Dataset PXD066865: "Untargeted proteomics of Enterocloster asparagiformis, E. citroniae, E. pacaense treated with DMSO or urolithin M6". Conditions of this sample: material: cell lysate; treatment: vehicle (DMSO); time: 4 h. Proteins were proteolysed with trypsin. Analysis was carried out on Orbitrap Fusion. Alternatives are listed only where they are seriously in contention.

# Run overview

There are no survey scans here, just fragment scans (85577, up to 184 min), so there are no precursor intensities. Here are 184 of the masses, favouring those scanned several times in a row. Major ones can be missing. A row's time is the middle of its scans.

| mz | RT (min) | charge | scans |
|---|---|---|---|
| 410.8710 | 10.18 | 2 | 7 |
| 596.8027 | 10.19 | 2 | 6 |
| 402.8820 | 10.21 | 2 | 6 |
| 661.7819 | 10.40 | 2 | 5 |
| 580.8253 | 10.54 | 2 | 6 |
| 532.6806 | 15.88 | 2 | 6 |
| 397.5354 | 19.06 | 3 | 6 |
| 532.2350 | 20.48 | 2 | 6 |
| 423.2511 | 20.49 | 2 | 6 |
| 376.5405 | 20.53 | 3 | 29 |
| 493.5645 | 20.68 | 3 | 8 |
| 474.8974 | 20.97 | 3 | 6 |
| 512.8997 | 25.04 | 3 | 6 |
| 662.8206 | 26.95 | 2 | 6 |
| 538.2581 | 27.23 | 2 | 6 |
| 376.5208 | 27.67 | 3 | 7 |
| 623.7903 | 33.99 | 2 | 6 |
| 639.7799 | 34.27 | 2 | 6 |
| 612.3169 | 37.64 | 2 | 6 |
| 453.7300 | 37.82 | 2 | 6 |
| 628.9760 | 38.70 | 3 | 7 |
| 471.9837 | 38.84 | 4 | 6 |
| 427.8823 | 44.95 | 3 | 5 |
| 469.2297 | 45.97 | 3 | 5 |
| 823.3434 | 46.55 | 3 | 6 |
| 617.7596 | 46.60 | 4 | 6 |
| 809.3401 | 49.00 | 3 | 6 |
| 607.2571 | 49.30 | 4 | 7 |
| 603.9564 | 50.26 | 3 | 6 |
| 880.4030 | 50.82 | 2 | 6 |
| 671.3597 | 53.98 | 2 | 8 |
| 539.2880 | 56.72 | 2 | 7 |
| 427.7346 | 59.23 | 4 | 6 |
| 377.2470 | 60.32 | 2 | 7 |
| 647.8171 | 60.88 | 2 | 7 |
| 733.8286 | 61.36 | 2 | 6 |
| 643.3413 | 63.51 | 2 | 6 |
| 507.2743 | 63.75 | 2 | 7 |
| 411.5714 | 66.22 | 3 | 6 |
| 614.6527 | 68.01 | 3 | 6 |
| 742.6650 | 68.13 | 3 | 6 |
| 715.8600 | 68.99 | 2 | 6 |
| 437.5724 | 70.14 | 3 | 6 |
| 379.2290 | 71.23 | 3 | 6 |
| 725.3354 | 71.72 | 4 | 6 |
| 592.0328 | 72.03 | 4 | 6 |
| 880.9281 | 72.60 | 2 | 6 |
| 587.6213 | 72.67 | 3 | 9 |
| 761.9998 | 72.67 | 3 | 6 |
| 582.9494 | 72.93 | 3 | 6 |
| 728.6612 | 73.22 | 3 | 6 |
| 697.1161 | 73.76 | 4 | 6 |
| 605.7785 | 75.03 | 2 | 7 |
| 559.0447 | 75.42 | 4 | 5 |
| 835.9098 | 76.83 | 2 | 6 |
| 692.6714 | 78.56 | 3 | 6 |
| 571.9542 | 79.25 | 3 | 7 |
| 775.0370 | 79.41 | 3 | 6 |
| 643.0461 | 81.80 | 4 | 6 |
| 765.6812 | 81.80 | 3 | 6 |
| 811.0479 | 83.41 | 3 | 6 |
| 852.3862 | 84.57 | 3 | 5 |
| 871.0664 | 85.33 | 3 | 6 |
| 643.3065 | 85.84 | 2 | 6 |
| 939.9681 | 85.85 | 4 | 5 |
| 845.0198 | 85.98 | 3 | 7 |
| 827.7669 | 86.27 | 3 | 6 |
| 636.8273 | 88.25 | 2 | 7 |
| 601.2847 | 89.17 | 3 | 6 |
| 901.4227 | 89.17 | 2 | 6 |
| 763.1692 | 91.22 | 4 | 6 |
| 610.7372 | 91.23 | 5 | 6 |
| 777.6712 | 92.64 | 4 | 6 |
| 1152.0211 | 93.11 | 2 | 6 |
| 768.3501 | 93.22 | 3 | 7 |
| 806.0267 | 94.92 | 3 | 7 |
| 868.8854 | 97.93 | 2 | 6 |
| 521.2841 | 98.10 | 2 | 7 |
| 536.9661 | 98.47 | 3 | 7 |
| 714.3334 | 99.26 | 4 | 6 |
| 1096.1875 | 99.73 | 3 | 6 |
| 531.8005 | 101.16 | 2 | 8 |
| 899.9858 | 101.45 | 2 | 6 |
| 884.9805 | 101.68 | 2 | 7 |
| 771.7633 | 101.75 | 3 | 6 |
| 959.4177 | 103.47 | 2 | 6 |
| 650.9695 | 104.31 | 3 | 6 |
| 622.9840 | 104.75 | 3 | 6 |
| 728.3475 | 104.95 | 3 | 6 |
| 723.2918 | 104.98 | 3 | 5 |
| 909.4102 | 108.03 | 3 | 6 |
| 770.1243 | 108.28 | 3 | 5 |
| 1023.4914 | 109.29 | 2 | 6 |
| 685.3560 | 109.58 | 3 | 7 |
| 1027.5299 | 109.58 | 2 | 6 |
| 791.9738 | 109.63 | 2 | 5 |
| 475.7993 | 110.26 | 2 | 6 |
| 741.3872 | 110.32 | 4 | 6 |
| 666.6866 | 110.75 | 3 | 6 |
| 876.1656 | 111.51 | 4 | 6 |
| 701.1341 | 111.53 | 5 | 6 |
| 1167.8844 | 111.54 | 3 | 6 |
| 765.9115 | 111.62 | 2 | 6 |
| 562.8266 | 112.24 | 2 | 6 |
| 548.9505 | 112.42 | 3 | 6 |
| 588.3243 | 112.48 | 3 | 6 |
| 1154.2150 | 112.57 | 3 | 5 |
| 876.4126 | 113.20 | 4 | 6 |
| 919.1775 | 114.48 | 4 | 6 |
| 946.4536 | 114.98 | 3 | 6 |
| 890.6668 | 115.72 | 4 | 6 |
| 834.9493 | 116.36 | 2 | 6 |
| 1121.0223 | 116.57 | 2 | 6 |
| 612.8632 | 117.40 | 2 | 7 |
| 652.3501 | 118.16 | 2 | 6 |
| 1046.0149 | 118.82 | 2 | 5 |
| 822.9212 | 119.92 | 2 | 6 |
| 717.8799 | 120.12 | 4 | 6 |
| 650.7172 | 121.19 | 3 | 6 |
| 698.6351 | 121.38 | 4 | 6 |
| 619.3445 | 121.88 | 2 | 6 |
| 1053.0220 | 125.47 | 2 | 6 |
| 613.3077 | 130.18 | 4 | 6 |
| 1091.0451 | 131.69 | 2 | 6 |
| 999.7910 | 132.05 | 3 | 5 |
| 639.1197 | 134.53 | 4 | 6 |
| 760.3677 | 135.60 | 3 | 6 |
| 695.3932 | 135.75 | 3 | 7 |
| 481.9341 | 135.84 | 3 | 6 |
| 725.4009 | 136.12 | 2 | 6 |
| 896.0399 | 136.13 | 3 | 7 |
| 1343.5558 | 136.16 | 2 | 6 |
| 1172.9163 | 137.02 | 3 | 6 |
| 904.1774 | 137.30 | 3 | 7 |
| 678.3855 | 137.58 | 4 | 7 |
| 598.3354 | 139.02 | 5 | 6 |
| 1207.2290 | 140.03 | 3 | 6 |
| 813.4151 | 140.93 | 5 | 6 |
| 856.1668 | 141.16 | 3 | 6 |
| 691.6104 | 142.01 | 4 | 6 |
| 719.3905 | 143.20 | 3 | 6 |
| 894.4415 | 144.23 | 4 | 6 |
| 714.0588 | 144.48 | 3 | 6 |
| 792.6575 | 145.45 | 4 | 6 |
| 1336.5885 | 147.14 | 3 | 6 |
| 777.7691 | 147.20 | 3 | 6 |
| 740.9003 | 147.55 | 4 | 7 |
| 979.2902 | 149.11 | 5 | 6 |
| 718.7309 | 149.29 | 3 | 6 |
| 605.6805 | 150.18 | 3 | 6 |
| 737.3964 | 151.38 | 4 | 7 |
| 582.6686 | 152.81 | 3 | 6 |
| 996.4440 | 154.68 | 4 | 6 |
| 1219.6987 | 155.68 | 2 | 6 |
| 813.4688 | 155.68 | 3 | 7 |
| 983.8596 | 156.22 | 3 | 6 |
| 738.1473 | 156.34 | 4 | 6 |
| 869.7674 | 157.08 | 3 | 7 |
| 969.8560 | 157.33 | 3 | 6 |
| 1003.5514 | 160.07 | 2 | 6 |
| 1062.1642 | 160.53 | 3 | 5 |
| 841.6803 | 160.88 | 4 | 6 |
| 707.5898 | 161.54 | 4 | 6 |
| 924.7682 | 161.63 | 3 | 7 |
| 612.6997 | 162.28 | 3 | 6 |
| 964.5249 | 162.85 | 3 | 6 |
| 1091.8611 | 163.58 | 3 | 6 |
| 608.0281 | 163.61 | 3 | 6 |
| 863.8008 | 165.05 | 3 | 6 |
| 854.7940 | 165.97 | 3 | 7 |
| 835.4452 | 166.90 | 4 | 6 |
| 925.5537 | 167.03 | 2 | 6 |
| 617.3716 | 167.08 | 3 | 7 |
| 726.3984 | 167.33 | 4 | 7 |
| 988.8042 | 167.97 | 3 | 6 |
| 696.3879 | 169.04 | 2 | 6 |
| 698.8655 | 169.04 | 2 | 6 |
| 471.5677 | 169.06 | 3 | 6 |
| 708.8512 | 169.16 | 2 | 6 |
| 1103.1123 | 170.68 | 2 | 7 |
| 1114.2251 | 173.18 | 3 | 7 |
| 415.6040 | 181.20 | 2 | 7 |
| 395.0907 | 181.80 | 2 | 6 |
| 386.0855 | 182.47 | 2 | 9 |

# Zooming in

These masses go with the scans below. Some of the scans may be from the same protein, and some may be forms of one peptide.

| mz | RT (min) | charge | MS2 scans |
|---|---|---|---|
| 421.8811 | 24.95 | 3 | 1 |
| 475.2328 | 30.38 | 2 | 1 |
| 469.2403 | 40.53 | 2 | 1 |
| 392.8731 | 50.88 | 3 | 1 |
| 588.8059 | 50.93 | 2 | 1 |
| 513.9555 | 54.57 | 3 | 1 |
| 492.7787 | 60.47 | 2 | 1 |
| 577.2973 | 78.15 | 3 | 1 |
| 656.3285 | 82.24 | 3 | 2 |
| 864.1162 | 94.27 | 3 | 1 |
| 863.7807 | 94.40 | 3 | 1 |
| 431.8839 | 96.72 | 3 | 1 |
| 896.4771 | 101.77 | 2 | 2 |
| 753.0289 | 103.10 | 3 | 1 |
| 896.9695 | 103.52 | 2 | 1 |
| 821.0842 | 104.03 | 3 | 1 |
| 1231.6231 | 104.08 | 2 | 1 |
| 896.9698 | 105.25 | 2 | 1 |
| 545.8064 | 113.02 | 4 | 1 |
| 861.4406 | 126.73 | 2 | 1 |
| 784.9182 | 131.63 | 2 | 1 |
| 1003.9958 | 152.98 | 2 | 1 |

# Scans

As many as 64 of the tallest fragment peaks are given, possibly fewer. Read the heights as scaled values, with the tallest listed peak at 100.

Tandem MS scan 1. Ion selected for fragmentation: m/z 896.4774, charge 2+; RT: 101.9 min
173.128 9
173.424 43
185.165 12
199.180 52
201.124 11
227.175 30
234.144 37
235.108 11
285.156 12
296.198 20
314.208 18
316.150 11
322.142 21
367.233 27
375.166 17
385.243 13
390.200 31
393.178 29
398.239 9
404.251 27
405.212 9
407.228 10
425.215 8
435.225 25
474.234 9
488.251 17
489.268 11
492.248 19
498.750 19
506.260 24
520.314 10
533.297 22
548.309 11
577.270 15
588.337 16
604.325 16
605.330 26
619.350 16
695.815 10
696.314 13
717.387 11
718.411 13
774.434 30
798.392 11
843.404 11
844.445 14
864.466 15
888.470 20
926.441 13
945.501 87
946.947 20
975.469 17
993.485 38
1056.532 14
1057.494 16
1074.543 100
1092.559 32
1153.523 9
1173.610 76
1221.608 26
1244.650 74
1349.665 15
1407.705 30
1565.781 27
Peptide: IISAYAVEGNGLAEAVSK [0.99]
Peak labels: 1074.543 [y11] | 945.501 [y10] | 1173.610 [y12] | 1244.650 [y13] | 199.180 [a2] | 234.144 [y2] | 1407.705 [y14] | 774.434 [y8] | 227.175 [b2] | 393.178 [SAYA internal] | 367.233 [b4-H2O] | 404.251 [y4] | 1565.781 [y16] | 435.225 [ISAY internal] | 533.297 [y5] | 322.142 [SAY internal] | 296.198 [b3-H2O] | 888.470 [y9] | 314.208 [b3] | 619.350 [b6] | 604.325 [y6] | 1056.532 [y11-H2O] | 385.243 [b4] | 718.411 [b7] | 285.156 [NGL internal] | 548.309 [b5] | 201.124 [IS internal] | 235.108 [AY internal] | 520.314 [a5] | 405.212 [AYAV internal] | 173.128 [IS-CO internal]

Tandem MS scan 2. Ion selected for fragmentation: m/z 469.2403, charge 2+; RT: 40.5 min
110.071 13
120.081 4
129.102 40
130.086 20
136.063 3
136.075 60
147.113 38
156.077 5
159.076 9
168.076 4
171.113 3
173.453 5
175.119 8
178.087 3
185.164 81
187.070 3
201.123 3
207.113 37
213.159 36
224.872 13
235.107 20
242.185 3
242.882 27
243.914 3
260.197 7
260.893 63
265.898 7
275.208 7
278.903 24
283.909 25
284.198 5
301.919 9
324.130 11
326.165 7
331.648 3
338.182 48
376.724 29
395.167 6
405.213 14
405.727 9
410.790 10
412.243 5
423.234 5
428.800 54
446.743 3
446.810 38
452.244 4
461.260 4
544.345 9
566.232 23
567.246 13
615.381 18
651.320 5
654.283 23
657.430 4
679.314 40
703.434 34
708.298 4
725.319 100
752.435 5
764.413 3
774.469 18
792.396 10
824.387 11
Peptide: IVASGGDYR [0.99]
Peak labels: 725.319 [y7] | 185.164 [a2] | 136.075 [immonium Y] | 338.182 [y2] | 213.159 [b2] | 654.283 [y6] | 567.246 [y5] | 824.387 [y8] | 175.119 [y1] | 284.198 [b3] | 708.298 [y7-NH3]

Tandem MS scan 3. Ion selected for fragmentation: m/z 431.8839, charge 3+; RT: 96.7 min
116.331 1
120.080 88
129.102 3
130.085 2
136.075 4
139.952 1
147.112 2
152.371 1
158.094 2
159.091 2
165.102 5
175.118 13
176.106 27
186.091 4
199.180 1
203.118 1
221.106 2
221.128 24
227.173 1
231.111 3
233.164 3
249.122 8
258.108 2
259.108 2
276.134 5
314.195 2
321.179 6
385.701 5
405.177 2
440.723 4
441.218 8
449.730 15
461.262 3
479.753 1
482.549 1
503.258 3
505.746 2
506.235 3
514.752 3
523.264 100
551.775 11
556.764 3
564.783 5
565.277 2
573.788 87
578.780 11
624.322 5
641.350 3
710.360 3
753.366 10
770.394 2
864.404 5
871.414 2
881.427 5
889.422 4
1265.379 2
Peptide: FTFQEYFRR [0.99]
Peak labels: 523.264 [y7²⁺] | 120.080 [immonium F] | 573.788 [y8²⁺] | 221.128 [a2] | 449.730 [y6²⁺] | 175.118 [y1] | 753.366 [y5-NH3] | 249.122 [b2] | 441.218 [y6-NH3²⁺] | 321.179 [y4²⁺] | 564.783 [y8-H2O²⁺] | 276.134 [FQ internal] | 881.427 [y6-NH3] | 624.322 [y4-NH3] | 385.701 [y5²⁺] | 136.075 [immonium Y] | 440.723 [y6-H2O²⁺] | 641.350 [y4] | 461.262 [y3-NH3] | 231.111 [b2-H2O] | 514.752 [y7-NH3²⁺] | 506.235 [b4-H2O] | 770.394 [y5] | 565.277 [y8-NH3²⁺] | 258.108 [QE internal] | 158.094 [y1-NH3] | 314.195 [y2-NH3] | 405.177 [FQE internal]

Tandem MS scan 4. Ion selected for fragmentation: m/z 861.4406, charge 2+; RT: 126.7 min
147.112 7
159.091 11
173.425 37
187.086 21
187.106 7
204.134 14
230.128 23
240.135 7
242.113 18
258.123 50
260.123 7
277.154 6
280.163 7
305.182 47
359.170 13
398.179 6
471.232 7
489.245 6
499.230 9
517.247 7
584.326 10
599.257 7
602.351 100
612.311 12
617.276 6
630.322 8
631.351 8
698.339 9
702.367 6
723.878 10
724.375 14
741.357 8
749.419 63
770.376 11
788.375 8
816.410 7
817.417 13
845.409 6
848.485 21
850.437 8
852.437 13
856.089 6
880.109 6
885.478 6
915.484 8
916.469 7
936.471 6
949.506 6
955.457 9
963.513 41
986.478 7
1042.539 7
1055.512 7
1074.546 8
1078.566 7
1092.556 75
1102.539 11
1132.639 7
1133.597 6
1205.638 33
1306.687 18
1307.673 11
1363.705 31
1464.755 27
Peptide: AWTGTLEDVFPTVTGK [0.99]
Peak labels: 602.351 [y6] | 1092.556 [y10] | 749.419 [y7] | 258.123 [b2] | 305.182 [y3] | 963.513 [y9] | 1205.638 [y11] | 1363.705 [y13] | 1464.755 [y14] | 230.128 [a2] | 848.485 [y8] | 1306.687 [y12] | 242.113 [TGT-H2O internal] | 724.375 [y14-NH3²⁺] | 204.134 [y2] | 852.437 [precursor-H2O²⁺] | 359.170 [b3] | 612.311 [b6-H2O] | 159.091 [immonium W] | 723.878 [y14-H2O²⁺] | 955.457 [b9-H2O] | 499.230 [b5-H2O] | 630.322 [b6] | 1074.546 [y10-H2O] | 741.357 [b7-H2O] | 260.123 [TGT internal] | 147.112 [y1] | 187.106 [y2-NH3] | 398.179 [b4-H2O]

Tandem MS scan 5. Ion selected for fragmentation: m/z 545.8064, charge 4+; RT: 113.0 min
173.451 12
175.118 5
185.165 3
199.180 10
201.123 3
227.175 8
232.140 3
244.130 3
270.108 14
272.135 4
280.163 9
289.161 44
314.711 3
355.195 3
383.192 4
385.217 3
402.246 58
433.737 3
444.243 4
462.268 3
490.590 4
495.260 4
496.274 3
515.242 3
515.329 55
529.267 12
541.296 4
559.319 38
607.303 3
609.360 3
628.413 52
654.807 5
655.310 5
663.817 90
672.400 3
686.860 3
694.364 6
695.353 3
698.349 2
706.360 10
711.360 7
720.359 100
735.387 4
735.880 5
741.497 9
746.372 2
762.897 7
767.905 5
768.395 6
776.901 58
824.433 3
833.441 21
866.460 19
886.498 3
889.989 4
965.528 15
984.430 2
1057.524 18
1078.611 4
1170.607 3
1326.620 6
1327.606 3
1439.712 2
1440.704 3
Peptide: KDVIRENSDPGDIIILLGGR [0.99]
Peak labels: 720.359 [b13²⁺] | 663.817 [b12²⁺] | 402.246 [y4] | 776.901 [b14²⁺] | 515.329 [y5] | 628.413 [y6] | 289.161 [y3] | 833.441 [b15²⁺] | 1057.524 [b9] | 270.108 [DPG internal] | 529.267 [b9²⁺] | 199.180 [II-CO internal] | 741.497 [y7] | 227.175 [II internal] | 711.360 [b13-H2O²⁺] | 1326.620 [b12] | 768.395 [b14-NH3²⁺] | 175.118 [y1] | 655.310 [b12-NH3²⁺] | 654.807 [b12-H2O²⁺] | 383.192 [PGDI internal] | 889.989 [b16²⁺] | 272.135 [y3-NH3] | 232.140 [y2] | 496.274 [PGDII internal] | 824.433 [b15-H2O²⁺] | 1440.704 [b13+i] | 609.360 [PGDIII internal] | 244.130 [b2] | 314.711 [y6²⁺] | 385.217 [y4-NH3] | 1439.712 [b13]

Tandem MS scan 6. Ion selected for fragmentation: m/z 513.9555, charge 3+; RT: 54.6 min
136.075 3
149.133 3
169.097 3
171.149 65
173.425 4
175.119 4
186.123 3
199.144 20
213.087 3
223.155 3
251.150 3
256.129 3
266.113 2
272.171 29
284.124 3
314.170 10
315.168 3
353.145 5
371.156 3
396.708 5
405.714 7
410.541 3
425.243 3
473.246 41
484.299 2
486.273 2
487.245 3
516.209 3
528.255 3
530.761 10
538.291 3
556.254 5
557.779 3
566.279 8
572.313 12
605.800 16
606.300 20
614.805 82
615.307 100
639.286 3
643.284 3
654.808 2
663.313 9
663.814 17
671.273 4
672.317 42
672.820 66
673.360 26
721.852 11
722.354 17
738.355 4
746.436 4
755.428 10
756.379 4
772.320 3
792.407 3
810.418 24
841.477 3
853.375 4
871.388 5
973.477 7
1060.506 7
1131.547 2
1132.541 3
Peptide: unknown

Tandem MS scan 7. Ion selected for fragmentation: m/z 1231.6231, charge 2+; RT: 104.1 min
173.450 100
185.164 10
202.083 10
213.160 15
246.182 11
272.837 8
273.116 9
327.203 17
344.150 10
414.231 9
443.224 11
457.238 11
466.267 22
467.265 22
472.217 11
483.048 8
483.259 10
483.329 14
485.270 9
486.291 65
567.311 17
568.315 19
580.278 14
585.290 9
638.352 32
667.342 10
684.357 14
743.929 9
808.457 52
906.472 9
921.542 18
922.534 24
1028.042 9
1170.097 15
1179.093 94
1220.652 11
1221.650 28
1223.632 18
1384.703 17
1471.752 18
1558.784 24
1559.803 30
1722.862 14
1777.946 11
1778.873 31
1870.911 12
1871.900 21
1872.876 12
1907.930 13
Peptide: IVNSAAQGYSSYGN[Deamidated]QIGLATGYVK [0.65] or IVNSAAQGYSSYGNQ[Deamidated]IGLATGYVK [0.25]
Peak labels, assuming the first: 808.457 [y8] | 638.352 [y6] | 1778.873 [y17] | 1221.650 [y12] | 1558.784 [y15] | 467.265 [b5-H2O] | 466.267 [y4] | 921.542 [y9] | 1471.752 [y14] | 1384.703 [y13] | 327.203 [b3] | 567.311 [y5] | 213.160 [b2] | 684.357 [b7] | 246.182 [y2] | 667.342 [b7-NH3] | 185.164 [a2] | 414.231 [b4] | 485.270 [b5]

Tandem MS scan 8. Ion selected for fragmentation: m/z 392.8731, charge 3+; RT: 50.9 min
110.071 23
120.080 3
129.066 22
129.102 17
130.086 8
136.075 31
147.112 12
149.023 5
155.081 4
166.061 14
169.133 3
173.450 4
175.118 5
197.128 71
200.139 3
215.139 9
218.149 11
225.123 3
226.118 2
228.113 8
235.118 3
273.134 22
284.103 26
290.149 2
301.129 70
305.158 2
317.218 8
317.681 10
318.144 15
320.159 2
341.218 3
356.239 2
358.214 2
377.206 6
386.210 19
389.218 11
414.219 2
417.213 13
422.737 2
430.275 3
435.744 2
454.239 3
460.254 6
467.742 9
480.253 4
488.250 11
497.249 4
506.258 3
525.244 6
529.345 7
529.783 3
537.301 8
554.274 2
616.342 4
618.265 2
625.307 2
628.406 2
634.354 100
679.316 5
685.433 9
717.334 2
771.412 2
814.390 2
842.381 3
Peptide: EIYHPGYVAK [0.99]
Peak labels: 634.354 [y6] | 136.075 [immonium Y] | 110.071 [immonium H] | 386.210 [y7²⁺] | 129.102 [y1-H2O] | 318.144 [PGY internal] | 417.213 [PGYV internal] | 147.112 [y1] | 218.149 [y2] | 488.250 [PGYVA internal] | 317.681 [y6²⁺] | 467.742 [y8²⁺] | 215.139 [a2] | 537.301 [y5] | 130.086 [y1-NH3] | 317.218 [y3] | 525.244 [b4-H2O] | 679.316 [b6-H2O] | 842.381 [b7-H2O] | 200.139 [y2-H2O] | 225.123 [b2-H2O] | 320.159 [GYV internal] | 771.412 [y7]

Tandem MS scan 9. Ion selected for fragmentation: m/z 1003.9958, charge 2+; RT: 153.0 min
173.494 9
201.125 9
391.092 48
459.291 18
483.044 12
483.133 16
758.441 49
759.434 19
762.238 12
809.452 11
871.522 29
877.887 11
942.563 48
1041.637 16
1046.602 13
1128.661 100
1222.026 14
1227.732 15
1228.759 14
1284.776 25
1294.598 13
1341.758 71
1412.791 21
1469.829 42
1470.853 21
Peptide: C[+58.0055]NDFGAGGVSVAIGELAAGLK [0.90]
Peak labels: 1128.661 [y12] | 1341.758 [y15] | 758.441 [y8] | 391.092 [b3] | 942.563 [y10] | 1469.829 [y17] | 871.522 [y9] | 1412.791 [y16] | 459.291 [y5] | 1041.637 [y11] | 1227.732 [y13]

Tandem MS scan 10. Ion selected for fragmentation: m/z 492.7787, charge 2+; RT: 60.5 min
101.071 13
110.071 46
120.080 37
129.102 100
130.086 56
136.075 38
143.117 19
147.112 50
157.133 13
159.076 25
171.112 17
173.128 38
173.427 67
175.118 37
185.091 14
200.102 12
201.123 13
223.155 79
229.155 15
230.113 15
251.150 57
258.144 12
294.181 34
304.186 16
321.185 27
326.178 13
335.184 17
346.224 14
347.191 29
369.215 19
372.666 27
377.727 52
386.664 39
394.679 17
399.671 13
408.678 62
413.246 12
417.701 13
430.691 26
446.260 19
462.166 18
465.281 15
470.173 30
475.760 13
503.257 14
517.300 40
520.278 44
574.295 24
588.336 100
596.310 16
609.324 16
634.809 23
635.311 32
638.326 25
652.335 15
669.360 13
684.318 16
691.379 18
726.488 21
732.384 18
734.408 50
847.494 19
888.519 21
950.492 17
Peptide: HIITPEFK [0.99]
Peak labels: 129.102 [y1-H2O] | 223.155 [a2] | 251.150 [b2] | 130.086 [y1-NH3] | 147.112 [y1] | 734.408 [y6] | 110.071 [immonium H] | 520.278 [y4] | 120.080 [immonium F] | 294.181 [y2] | 847.494 [y7] | 691.379 [b6] | 465.281 [b4] | 503.257 [y4-NH3] | 346.224 [b3-H2O]

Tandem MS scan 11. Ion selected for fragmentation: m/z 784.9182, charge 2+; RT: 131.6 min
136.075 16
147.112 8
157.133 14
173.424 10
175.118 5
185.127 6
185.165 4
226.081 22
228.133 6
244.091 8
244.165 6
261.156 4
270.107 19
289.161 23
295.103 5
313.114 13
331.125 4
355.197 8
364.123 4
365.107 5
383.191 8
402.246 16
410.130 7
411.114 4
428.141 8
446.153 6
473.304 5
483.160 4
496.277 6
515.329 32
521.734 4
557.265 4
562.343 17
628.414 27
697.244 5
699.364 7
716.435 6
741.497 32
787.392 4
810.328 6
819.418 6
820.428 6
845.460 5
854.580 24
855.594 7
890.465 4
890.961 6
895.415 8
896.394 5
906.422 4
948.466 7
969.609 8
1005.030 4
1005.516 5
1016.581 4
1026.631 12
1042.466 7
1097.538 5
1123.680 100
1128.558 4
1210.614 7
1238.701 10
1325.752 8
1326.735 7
Compared with scan 5, the neutral mass is about 611.37 Da lighter. Recurring here: scan 5's y1, y3, y4, y5, y6 and y7. Shifted by that mass: that scan's b9 to 446.153 (b4 here).
Peptide: ENSDPGDIIILLGGR [0.99]
Peak labels: 1123.680 [y11] | 741.497 [y7] | 515.329 [y5] | 628.414 [y6] | 854.580 [y8] | 289.161 [y3] | 226.081 [b2-H2O] | 270.107 [DPG internal] | 562.343 [y11²⁺] | 402.246 [y4] | 313.114 [b3-H2O] | 1026.631 [y10] | 1238.701 [y12] | 383.191 [PGDI internal] | 244.091 [b2] | 1325.752 [y13] | 428.141 [b4-H2O] | 969.609 [y9] | 228.133 [LGG internal] | 810.328 [b8-H2O] | 446.153 [b4] | 496.277 [PGDII internal] | 175.118 [y1] | 697.244 [b7-H2O] | 331.125 [b3]

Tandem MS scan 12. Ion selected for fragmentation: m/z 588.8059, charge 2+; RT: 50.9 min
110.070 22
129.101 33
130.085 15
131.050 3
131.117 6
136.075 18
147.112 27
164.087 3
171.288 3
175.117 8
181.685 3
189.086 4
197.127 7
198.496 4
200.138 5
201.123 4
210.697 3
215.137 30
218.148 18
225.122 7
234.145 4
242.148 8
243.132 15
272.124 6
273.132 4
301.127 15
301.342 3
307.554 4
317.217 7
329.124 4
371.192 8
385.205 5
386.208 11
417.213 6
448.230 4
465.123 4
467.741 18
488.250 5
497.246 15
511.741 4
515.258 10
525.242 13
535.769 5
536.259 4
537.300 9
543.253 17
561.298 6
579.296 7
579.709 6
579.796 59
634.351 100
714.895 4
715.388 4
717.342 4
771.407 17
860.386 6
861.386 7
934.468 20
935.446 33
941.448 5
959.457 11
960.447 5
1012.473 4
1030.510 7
Same neutral mass as scan 8, in a different charge state and at about the same time. The peaks in common include scan 8's y1, y2, y3, y5, y6, y7, y7²⁺ and y8²⁺.
Peptide: EIYHPGYVAK [0.99]
Peak labels: 634.351 [y6] | 579.796 [precursor-H2O²⁺] | 129.101 [y1-H2O] | 215.137 [a2] | 147.112 [y1] | 110.070 [immonium H] | 934.468 [y8] | 136.075 [immonium Y] | 218.148 [y2] | 467.741 [y8²⁺] | 771.407 [y7] | 543.253 [b4] | 301.127 [YH internal] | 243.132 [b2] | 130.085 [y1-NH3] | 525.242 [b4-H2O] | 959.457 [b8] | 386.208 [y7²⁺] | 515.258 [a4] | 537.300 [y5] | 225.122 [b2-H2O] | 861.386 [b7+i] | 317.217 [y3] | 860.386 [b7] | 417.213 [PGYV internal] | 941.448 [b8-H2O] | 488.250 [PGYVA internal] | 200.138 [y2-H2O] | 1012.473 [b9-H2O] | 273.132 [YH-CO internal] | 201.123 [y2-NH3]

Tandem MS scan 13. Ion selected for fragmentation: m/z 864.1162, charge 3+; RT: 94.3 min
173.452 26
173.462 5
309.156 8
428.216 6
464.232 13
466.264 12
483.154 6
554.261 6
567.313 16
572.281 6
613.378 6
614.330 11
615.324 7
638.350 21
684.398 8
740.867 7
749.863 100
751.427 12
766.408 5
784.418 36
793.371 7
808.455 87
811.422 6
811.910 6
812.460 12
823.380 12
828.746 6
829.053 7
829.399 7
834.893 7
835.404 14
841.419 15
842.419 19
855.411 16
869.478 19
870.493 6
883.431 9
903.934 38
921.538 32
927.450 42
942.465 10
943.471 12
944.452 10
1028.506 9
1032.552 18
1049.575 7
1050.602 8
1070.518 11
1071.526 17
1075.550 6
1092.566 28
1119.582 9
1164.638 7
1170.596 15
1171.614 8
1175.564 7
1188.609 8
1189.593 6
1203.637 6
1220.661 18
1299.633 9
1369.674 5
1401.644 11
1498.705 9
Peptide: KIVNSAAQGYSSYGNQIGLATGYVK with an M+1 precursor [0.99]
Peak labels: 808.455 [y8] | 921.538 [y9] | 638.350 [y6] | 869.478 [b9] | 1220.661 [y12] | 1032.552 [b10] | 567.313 [y5] | 466.264 [y4] | 751.427 [y7] | 812.460 [b8] | 944.452 [y18-H2O²⁺] | 1119.582 [b11] | 1188.609 [b12-H2O] | 684.398 [b7] | 834.893 [b16²⁺] | 1203.637 [y12-NH3] | 1189.593 [b12-NH3] | 1369.674 [b13]

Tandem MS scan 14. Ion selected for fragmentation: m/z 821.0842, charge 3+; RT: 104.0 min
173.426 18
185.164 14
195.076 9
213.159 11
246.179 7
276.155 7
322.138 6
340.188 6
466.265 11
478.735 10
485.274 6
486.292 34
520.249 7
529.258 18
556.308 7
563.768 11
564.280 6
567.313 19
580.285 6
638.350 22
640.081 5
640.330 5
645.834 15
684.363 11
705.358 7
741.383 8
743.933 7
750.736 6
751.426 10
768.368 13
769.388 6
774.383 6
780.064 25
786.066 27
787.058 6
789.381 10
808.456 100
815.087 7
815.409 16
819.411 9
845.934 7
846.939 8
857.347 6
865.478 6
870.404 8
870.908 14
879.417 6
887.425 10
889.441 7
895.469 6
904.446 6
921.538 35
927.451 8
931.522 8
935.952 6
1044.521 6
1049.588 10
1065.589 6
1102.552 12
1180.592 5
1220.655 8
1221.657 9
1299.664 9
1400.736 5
Peptide: IVNSAAQGYSSYGNQIGLATGYVK [0.99]
Peak labels: 808.456 [y8] | 921.538 [y9] | 638.350 [y6] | 567.313 [y5] | 815.409 [precursor-NH3³⁺] | 185.164 [a2] | 466.265 [y4] | 213.159 [b2] | 684.363 [b7] | 751.426 [y7] | 1049.588 [y10] | 887.425 [b9-NH3] | 1221.657 [y12+i] | 741.383 [b8] | 1220.655 [y12] | 889.441 [y17²⁺] | 815.087 [precursor-H2O³⁺] | 556.308 [b6] | 246.179 [y2] | 904.446 [b9] | 322.138 [TGY internal] | 485.274 [b5]

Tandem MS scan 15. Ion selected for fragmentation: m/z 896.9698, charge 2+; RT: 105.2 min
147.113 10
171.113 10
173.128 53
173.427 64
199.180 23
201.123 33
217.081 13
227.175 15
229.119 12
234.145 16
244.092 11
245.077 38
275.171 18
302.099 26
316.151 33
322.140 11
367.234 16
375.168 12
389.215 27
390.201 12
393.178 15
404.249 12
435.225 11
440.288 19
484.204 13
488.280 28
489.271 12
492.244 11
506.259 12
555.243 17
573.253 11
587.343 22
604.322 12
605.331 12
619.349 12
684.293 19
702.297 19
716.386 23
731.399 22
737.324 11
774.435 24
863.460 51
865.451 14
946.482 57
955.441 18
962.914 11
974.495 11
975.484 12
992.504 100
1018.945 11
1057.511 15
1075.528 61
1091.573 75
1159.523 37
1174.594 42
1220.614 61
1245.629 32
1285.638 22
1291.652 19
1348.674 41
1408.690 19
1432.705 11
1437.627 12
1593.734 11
Against scan 1, this peptide measures about 0.98 Da heavier. The peaks in common include that scan's b2, b6, y2, y4, y6 and y8. Moved by the same mass: scan 1's y10 to 946.482, y11 to 1075.528, y12 to 1174.594, y13 to 1245.629, y14 to 1408.690.
Peptide: IISAYAVEGN[Deamidated]GLAEAVSK [0.98]
Peak labels: 1075.528 [y11] | 946.482 [y10] | 1174.594 [y12] | 1245.629 [y13] | 302.099 [EGN[Deamidated] internal] | 774.435 [y8] | 199.180 [a2] | 1408.690 [y14] | 234.145 [y2] | 367.234 [b4-H2O] | 393.178 [SAYA internal] | 227.175 [b2] | 1057.511 [y11-H2O] | 619.349 [b6] | 404.249 [y4] | 604.322 [y6] | 435.225 [ISAY internal] | 322.140 [SAY internal] | 147.113 [y1]

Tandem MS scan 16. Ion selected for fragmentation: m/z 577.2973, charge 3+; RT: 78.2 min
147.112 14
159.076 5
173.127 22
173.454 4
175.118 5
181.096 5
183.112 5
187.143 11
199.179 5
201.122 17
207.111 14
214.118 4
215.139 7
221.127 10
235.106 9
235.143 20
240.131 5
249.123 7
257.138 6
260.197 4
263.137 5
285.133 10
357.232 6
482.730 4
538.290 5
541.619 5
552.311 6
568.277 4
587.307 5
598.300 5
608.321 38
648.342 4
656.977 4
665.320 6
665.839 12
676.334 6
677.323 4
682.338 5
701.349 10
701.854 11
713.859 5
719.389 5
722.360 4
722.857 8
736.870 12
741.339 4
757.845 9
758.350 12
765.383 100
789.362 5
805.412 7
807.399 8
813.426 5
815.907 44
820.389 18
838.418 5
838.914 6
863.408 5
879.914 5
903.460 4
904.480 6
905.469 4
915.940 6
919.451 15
Peptide: VTGAADPTRPLC[+58.0055]ETLK [0.90]
Peak labels: 765.383 [y14²⁺] | 815.907 [y15²⁺] | 608.321 [y10²⁺] | 173.127 [a2] | 201.122 [b2] | 147.112 [y1] | 736.870 [y13²⁺] | 665.839 [y11²⁺] | 187.143 [TL-CO internal] | 701.854 [y12²⁺+i] | 701.349 [y12²⁺] | 807.399 [y15-NH3²⁺] | 215.139 [TL internal] | 240.131 [b3-H2O] | 183.112 [b2-H2O] | 159.076 [TG internal] | 260.197 [y2]

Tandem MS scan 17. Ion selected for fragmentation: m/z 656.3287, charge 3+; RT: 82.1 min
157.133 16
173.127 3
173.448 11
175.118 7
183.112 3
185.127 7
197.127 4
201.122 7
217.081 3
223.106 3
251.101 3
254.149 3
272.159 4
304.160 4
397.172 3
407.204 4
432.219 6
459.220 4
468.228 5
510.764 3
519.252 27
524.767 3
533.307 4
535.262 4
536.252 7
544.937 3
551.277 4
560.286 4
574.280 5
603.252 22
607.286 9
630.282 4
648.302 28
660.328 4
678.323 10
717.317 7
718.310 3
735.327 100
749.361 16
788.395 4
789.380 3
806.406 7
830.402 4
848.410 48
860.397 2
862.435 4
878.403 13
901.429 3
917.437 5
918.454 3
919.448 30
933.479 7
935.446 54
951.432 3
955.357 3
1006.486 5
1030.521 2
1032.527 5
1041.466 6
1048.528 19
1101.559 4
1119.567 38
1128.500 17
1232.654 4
Peptide: KYAGLDGTEIAISESQER [0.99]
Peak labels: 735.327 [y6] | 935.446 [b9] | 848.410 [y7] | 1119.567 [b11] | 919.448 [y8] | 648.302 [y5] | 519.252 [y4] | 1048.528 [b10] | 157.133 [IA-CO internal] | 185.127 [IA internal] | 175.118 [y1] | 806.406 [b8] | 717.317 [y6-H2O] | 201.122 [IS internal] | 432.219 [y3] | 917.437 [b9-H2O] | 1032.527 [y9] | 468.228 [b9²⁺] | 1232.654 [b12] | 459.220 [b9-H2O²⁺] | 304.160 [y2] | 272.159 [AIS internal] | 533.307 [b5] | 788.395 [b8-H2O] | 560.286 [b11²⁺] | 660.328 [y12²⁺] | 630.282 [y5-H2O] | 830.402 [y7-H2O] | 551.277 [b11-H2O²⁺] | 1101.559 [b11-H2O] | 254.149 [AIS-H2O internal] | 524.767 [b10²⁺] | 718.310 [y6-NH3] | 789.380 [b8-NH3] | 901.429 [y8-H2O] | 173.127 [IS-CO internal] | 217.081 [SE internal] | 183.112 [IS-H2O internal] | 1030.521 [b10-H2O]

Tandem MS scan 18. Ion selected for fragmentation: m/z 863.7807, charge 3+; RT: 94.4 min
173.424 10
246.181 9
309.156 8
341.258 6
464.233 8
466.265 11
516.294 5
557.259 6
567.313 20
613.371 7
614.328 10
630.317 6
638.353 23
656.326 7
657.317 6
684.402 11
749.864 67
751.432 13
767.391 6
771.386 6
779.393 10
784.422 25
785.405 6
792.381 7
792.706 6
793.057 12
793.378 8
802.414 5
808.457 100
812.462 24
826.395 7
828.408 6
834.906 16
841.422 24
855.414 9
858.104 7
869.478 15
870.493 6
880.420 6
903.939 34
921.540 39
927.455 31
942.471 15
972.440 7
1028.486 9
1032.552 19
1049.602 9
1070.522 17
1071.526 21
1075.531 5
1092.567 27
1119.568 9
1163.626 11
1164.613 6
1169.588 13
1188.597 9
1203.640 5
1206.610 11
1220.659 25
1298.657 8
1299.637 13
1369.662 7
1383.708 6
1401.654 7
Relative to scan 14, this peptide measures about 128.09 Da heavier. Recurring here: that scan's y4, y5, y6, y7, y8, y9, y10 and y12. Moved by the same mass: scan 14's b2 to 341.258 (b3 here), b5 to 613.371 (b6 here), b6 to 684.402 (b7 here), b7 to 812.462 (b8 here), b8 to 869.478 (b9 here).
Peptide: KIVNSAAQGYSSYGNQIGLATGYVK [0.99]
Peak labels: 808.457 [y8] | 921.540 [y9] | 1220.659 [y12] | 812.462 [b8] | 638.353 [y6] | 567.313 [y5] | 1032.552 [b10] | 834.906 [b16²⁺] | 869.478 [b9] | 751.432 [y7] | 466.265 [y4] | 684.402 [b7] | 1206.610 [b12] | 1163.626 [y11] | 779.393 [y15²⁺] | 1049.602 [y10] | 1188.597 [b12-H2O] | 1119.568 [b11] | 246.181 [y2] | 613.371 [b6] | 858.104 [precursor-NH3³⁺] | 1369.662 [b13] | 826.395 [b16-NH3²⁺] | 1383.708 [y13] | 880.420 [y17-H2O²⁺] | 341.258 [b3] | 516.294 [y10-H2O²⁺] | 1203.640 [y12-NH3]
Apparently also in the isolation window: DKVQAELPPNPPEFTPSEPVGEGR, 3+, precursor 864.10. Ions: 614.328 [y6] | 784.422 [b7] | 927.455 [y9] | 1092.567 [b10] | 1401.654 [y13]

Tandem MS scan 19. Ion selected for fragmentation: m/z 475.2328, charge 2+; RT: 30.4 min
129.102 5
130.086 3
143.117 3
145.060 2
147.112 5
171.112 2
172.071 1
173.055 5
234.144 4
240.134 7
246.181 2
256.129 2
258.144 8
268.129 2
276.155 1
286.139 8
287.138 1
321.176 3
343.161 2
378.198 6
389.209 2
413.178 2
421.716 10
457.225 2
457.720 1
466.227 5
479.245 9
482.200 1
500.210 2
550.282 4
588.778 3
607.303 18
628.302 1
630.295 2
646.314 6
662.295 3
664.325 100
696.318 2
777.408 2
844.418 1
Peptide: DGIGGATGSSK [0.99]
Peak labels: 664.325 [y8] | 607.303 [y7] | 479.245 [y5] | 286.139 [b3] | 258.144 [a3] | 646.314 [y8-H2O] | 378.198 [y4] | 147.112 [y1] | 129.102 [y1-H2O] | 466.227 [precursor-H2O²⁺] | 173.055 [b2] | 550.282 [y6] | 234.144 [y2] | 130.086 [y1-NH3] | 143.117 [GI-CO internal] | 321.176 [y3] | 389.209 [y9²⁺] | 171.112 [GI internal] | 343.161 [b4] | 777.408 [y9] | 268.129 [b3-H2O] | 145.060 [a2]

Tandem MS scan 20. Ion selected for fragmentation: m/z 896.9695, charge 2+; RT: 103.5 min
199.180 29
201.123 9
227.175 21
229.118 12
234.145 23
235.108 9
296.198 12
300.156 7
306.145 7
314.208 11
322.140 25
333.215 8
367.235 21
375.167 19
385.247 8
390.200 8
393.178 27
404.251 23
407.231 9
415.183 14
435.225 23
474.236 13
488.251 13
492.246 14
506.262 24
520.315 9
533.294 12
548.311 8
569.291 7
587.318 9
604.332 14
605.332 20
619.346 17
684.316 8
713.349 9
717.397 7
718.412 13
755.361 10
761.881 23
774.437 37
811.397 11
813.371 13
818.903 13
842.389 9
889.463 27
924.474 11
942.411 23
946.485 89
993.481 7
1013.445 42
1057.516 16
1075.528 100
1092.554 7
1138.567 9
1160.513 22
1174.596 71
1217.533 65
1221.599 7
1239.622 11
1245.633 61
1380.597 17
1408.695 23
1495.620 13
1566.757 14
The same precursor as scan 15, but 2 min earlier. The peaks in common include that scan's y4, y6, y8, y10, y11, y12, y13 and y14.
Peptide: IISAYAVEGN[Deamidated]GLAEAVSK [0.99]
Peak labels: 1075.528 [y11] | 946.485 [y10] | 1174.596 [y12] | 1245.633 [y13] | 774.437 [y8] | 199.180 [a2] | 889.463 [y9] | 393.178 [SAYA internal] | 322.140 [SAY internal] | 234.145 [y2] | 1408.695 [y14] | 404.251 [y4] | 435.225 [ISAY internal] | 367.235 [b4-H2O] | 227.175 [b2] | 619.346 [b6] | 1057.516 [y11-H2O] | 604.332 [y6] | 1566.757 [y16] | 718.412 [b7] | 229.118 [VE internal] | 533.294 [y5] | 296.198 [b3-H2O] | 314.208 [b3] | 520.315 [a5] | 235.108 [AY internal] | 201.123 [IS internal] | 333.215 [y3] | 548.311 [b5] | 385.247 [b4] | 300.156 [AVE internal] | 306.145 [AYA internal]

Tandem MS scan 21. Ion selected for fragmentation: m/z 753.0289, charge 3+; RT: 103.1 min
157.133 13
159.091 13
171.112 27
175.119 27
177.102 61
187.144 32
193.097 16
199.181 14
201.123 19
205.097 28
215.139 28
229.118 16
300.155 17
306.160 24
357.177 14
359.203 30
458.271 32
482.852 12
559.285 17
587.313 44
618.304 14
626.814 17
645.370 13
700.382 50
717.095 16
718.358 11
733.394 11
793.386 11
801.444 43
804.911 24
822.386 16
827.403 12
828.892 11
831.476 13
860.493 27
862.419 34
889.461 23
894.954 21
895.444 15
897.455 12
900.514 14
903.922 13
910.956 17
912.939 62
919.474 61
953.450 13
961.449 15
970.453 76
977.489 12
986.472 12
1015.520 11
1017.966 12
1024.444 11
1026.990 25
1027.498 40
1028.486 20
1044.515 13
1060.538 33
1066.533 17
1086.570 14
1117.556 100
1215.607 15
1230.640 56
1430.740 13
Peptide: GFLDTN[Deamidated]GAHQEADVTLEVPSR [0.98]
Peak labels: 970.453 [y18²⁺] | 912.939 [y17²⁺] | 177.102 [a2] | 587.313 [y5] | 801.444 [y7] | 1027.498 [y19²⁺+i] | 862.419 [y16²⁺] | 458.271 [y4] | 359.203 [y3] | 205.097 [b2] | 175.119 [y1] | 1026.990 [y19²⁺] | 961.449 [y18-H2O²⁺] | 900.514 [y8] | 1086.570 [y10] | 1024.444 [b10-H2O]

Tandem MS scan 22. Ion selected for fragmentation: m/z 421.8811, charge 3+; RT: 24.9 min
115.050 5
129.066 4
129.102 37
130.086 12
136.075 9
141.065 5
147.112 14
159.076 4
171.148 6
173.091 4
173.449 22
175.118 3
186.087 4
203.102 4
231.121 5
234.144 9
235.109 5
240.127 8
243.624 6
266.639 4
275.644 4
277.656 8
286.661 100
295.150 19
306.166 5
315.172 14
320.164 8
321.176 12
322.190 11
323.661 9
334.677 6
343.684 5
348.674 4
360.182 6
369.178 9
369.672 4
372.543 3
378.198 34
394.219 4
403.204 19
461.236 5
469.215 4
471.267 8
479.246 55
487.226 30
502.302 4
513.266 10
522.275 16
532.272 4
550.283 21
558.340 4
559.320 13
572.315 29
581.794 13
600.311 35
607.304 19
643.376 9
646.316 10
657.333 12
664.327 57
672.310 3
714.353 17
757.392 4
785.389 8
Relative to scan 19, the neutral mass is about 314.17 Da heavier. Shared peaks include that scan's y1, y2, y3, y4, y5, y6, y7 and y8. Shifted by that mass: that scan's b2 to 487.226 (b5 here), b3 to 600.311 (b6 here), b4 to 657.333 (b7 here).
Peptide: TGRDGIGGATGSSK [0.99]
Peak labels: 664.327 [y8] | 479.246 [y5] | 129.102 [y1-H2O] | 600.311 [b6] | 378.198 [y4] | 487.226 [b5] | 572.315 [a6] | 550.283 [y6] | 295.150 [y7-H2O²⁺] | 607.304 [y7] | 714.353 [b8] | 147.112 [y1] | 581.794 [y13²⁺] | 130.086 [y1-NH3] | 657.333 [b7] | 321.176 [y3] | 646.316 [y8-H2O] | 323.661 [y8-H2O²⁺] | 234.144 [y2] | 240.127 [y5²⁺] | 785.389 [b9] | 320.164 [b7-H2O²⁺] | 141.065 [b2-H2O] | 461.236 [y5-H2O] | 231.121 [y5-H2O²⁺] | 235.109 [b5-H2O²⁺] | 115.050 [GG internal] | 173.091 [AT internal] | 532.272 [y6-H2O] | 757.392 [a9] | 159.076 [b2] | 348.674 [b8-H2O²⁺] | 266.639 [y6-H2O²⁺] | 469.215 [b5-H2O] | 186.087 [GGA internal] | 275.644 [y6²⁺] | 129.066 [GA internal]

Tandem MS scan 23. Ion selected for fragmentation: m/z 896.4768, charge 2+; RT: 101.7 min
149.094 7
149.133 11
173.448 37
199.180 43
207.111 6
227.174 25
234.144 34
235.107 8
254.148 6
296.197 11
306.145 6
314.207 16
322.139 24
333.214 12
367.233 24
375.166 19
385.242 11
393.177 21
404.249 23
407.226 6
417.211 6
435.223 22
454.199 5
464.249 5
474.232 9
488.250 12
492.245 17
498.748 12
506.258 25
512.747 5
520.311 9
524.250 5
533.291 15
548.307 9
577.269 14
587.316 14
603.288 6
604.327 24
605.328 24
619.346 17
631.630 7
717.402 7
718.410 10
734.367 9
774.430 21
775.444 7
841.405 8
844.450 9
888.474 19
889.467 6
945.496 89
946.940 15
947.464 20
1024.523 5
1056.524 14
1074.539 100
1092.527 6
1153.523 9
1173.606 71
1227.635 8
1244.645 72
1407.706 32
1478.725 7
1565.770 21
Same precursor as scan 1 and at about the same time. Recurring here: that scan's y8, y9, y10, y11, y12, y13, y14 and y16.
Peptide: IISAYAVEGNGLAEAVSK [0.99]
Peak labels: 1074.539 [y11] | 945.496 [y10] | 1244.645 [y13] | 1173.606 [y12] | 199.180 [a2] | 234.144 [y2] | 1407.706 [y14] | 227.174 [b2] | 367.233 [b4-H2O] | 604.327 [y6] | 322.139 [SAY internal] | 404.249 [y4] | 435.223 [ISAY internal] | 393.177 [SAYA internal] | 1565.770 [y16] | 774.430 [y8] | 888.474 [y9] | 619.346 [b6] | 314.207 [b3] | 533.291 [y5] | 1056.524 [y11-H2O] | 333.214 [y3] | 296.197 [b3-H2O] | 385.242 [b4] | 718.410 [b7] | 548.307 [b5] | 520.311 [a5] | 235.107 [AY internal] | 207.111 [AY-CO internal] | 306.145 [AYA internal] | 464.249 [y10-H2O²⁺]

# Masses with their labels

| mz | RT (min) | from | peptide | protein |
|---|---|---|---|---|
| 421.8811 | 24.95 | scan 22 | TGRDGIGGATGSSK | Phosphoribosylformylglycinamidine synthase (A0AA41K4U2) |
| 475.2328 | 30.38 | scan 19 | DGIGGATGSSK | Phosphoribosylformylglycinamidine synthase (A0AA41K4U2) |
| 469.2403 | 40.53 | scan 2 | IVASGGDYR | Phosphoribosylformylglycinamidine synthase (A0AA41K4U2) |
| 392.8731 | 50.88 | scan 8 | EIYHPGYVAK | Phosphoribosylformylglycinamidine synthase (A0AA41K4U2) |
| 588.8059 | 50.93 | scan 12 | EIYHPGYVAK | Phosphoribosylformylglycinamidine synthase (A0AA41K4U2) |
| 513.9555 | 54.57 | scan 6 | unknown | - |
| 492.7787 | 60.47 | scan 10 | HIITPEFK | Phosphoribosylformylglycinamidine synthase (A0AA41K4U2) |
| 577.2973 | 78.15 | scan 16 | VTGAADPTRPLC[+58.0055]ETLK | Phosphoribosylformylglycinamidine synthase (A0AA41K4U2) |
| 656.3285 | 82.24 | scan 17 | KYAGLDGTEIAISESQER | Phosphoribosylformylglycinamidine synthase (A0AA41K4U2) |
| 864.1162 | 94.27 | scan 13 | KIVNSAAQGYSSYGNQIGLATGYVK with an M+1 precursor | Phosphoribosylformylglycinamidine synthase (A0AA41K4U2) |
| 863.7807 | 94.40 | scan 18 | KIVNSAAQGYSSYGNQIGLATGYVK | Phosphoribosylformylglycinamidine synthase (A0AA41K4U2) |
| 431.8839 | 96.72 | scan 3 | FTFQEYFRR | Phosphoribosylformylglycinamidine synthase (A0AA41K4U2) |
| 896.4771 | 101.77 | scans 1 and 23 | IISAYAVEGNGLAEAVSK | Phosphoribosylformylglycinamidine synthase (A0AA41K4U2) |
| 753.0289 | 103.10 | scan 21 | GFLDTN[Deamidated]GAHQEADVTLEVPSR | Phosphoribosylformylglycinamidine synthase (A0AA41K4U2) |
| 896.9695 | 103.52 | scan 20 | IISAYAVEGN[Deamidated]GLAEAVSK | Phosphoribosylformylglycinamidine synthase (A0AA41K4U2) |
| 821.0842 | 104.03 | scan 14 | IVNSAAQGYSSYGNQIGLATGYVK | Phosphoribosylformylglycinamidine synthase (A0AA41K4U2) |
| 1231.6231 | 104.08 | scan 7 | IVNSAAQGYSSYGN[Deamidated]QIGLATGYVK (uncertain) | Phosphoribosylformylglycinamidine synthase (A0AA41K4U2) |
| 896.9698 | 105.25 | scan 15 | IISAYAVEGN[Deamidated]GLAEAVSK | Phosphoribosylformylglycinamidine synthase (A0AA41K4U2) |
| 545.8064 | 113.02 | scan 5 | KDVIRENSDPGDIIILLGGR | Phosphoribosylformylglycinamidine synthase (A0AA41K4U2) |
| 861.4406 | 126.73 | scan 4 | AWTGTLEDVFPTVTGK | Phosphoribosylformylglycinamidine synthase (A0AA41K4U2) |
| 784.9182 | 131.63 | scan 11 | ENSDPGDIIILLGGR | Phosphoribosylformylglycinamidine synthase (A0AA41K4U2) |
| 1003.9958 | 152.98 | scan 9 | C[+58.0055]NDFGAGGVSVAIGELAAGLK | Phosphoribosylformylglycinamidine synthase (A0AA41K4U2) |

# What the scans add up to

- Scans 1, 2, 3, 4, 5, 7, 8, 9, 10, 11, 12, 13, 14, 15, 16, 17, 18, 19, 20, 21, 22 and 23: 16 peptides of Phosphoribosylformylglycinamidine synthase (ABID13_000083, A0AA41K4U2, Enterocloster citroniae). These scans cover residues 363-378, 385-419, 433-466, 507-527, 536-553, 604-624, 730-738, 742-750, 815-822, 862-879 and 950-965 of its 1258 residues.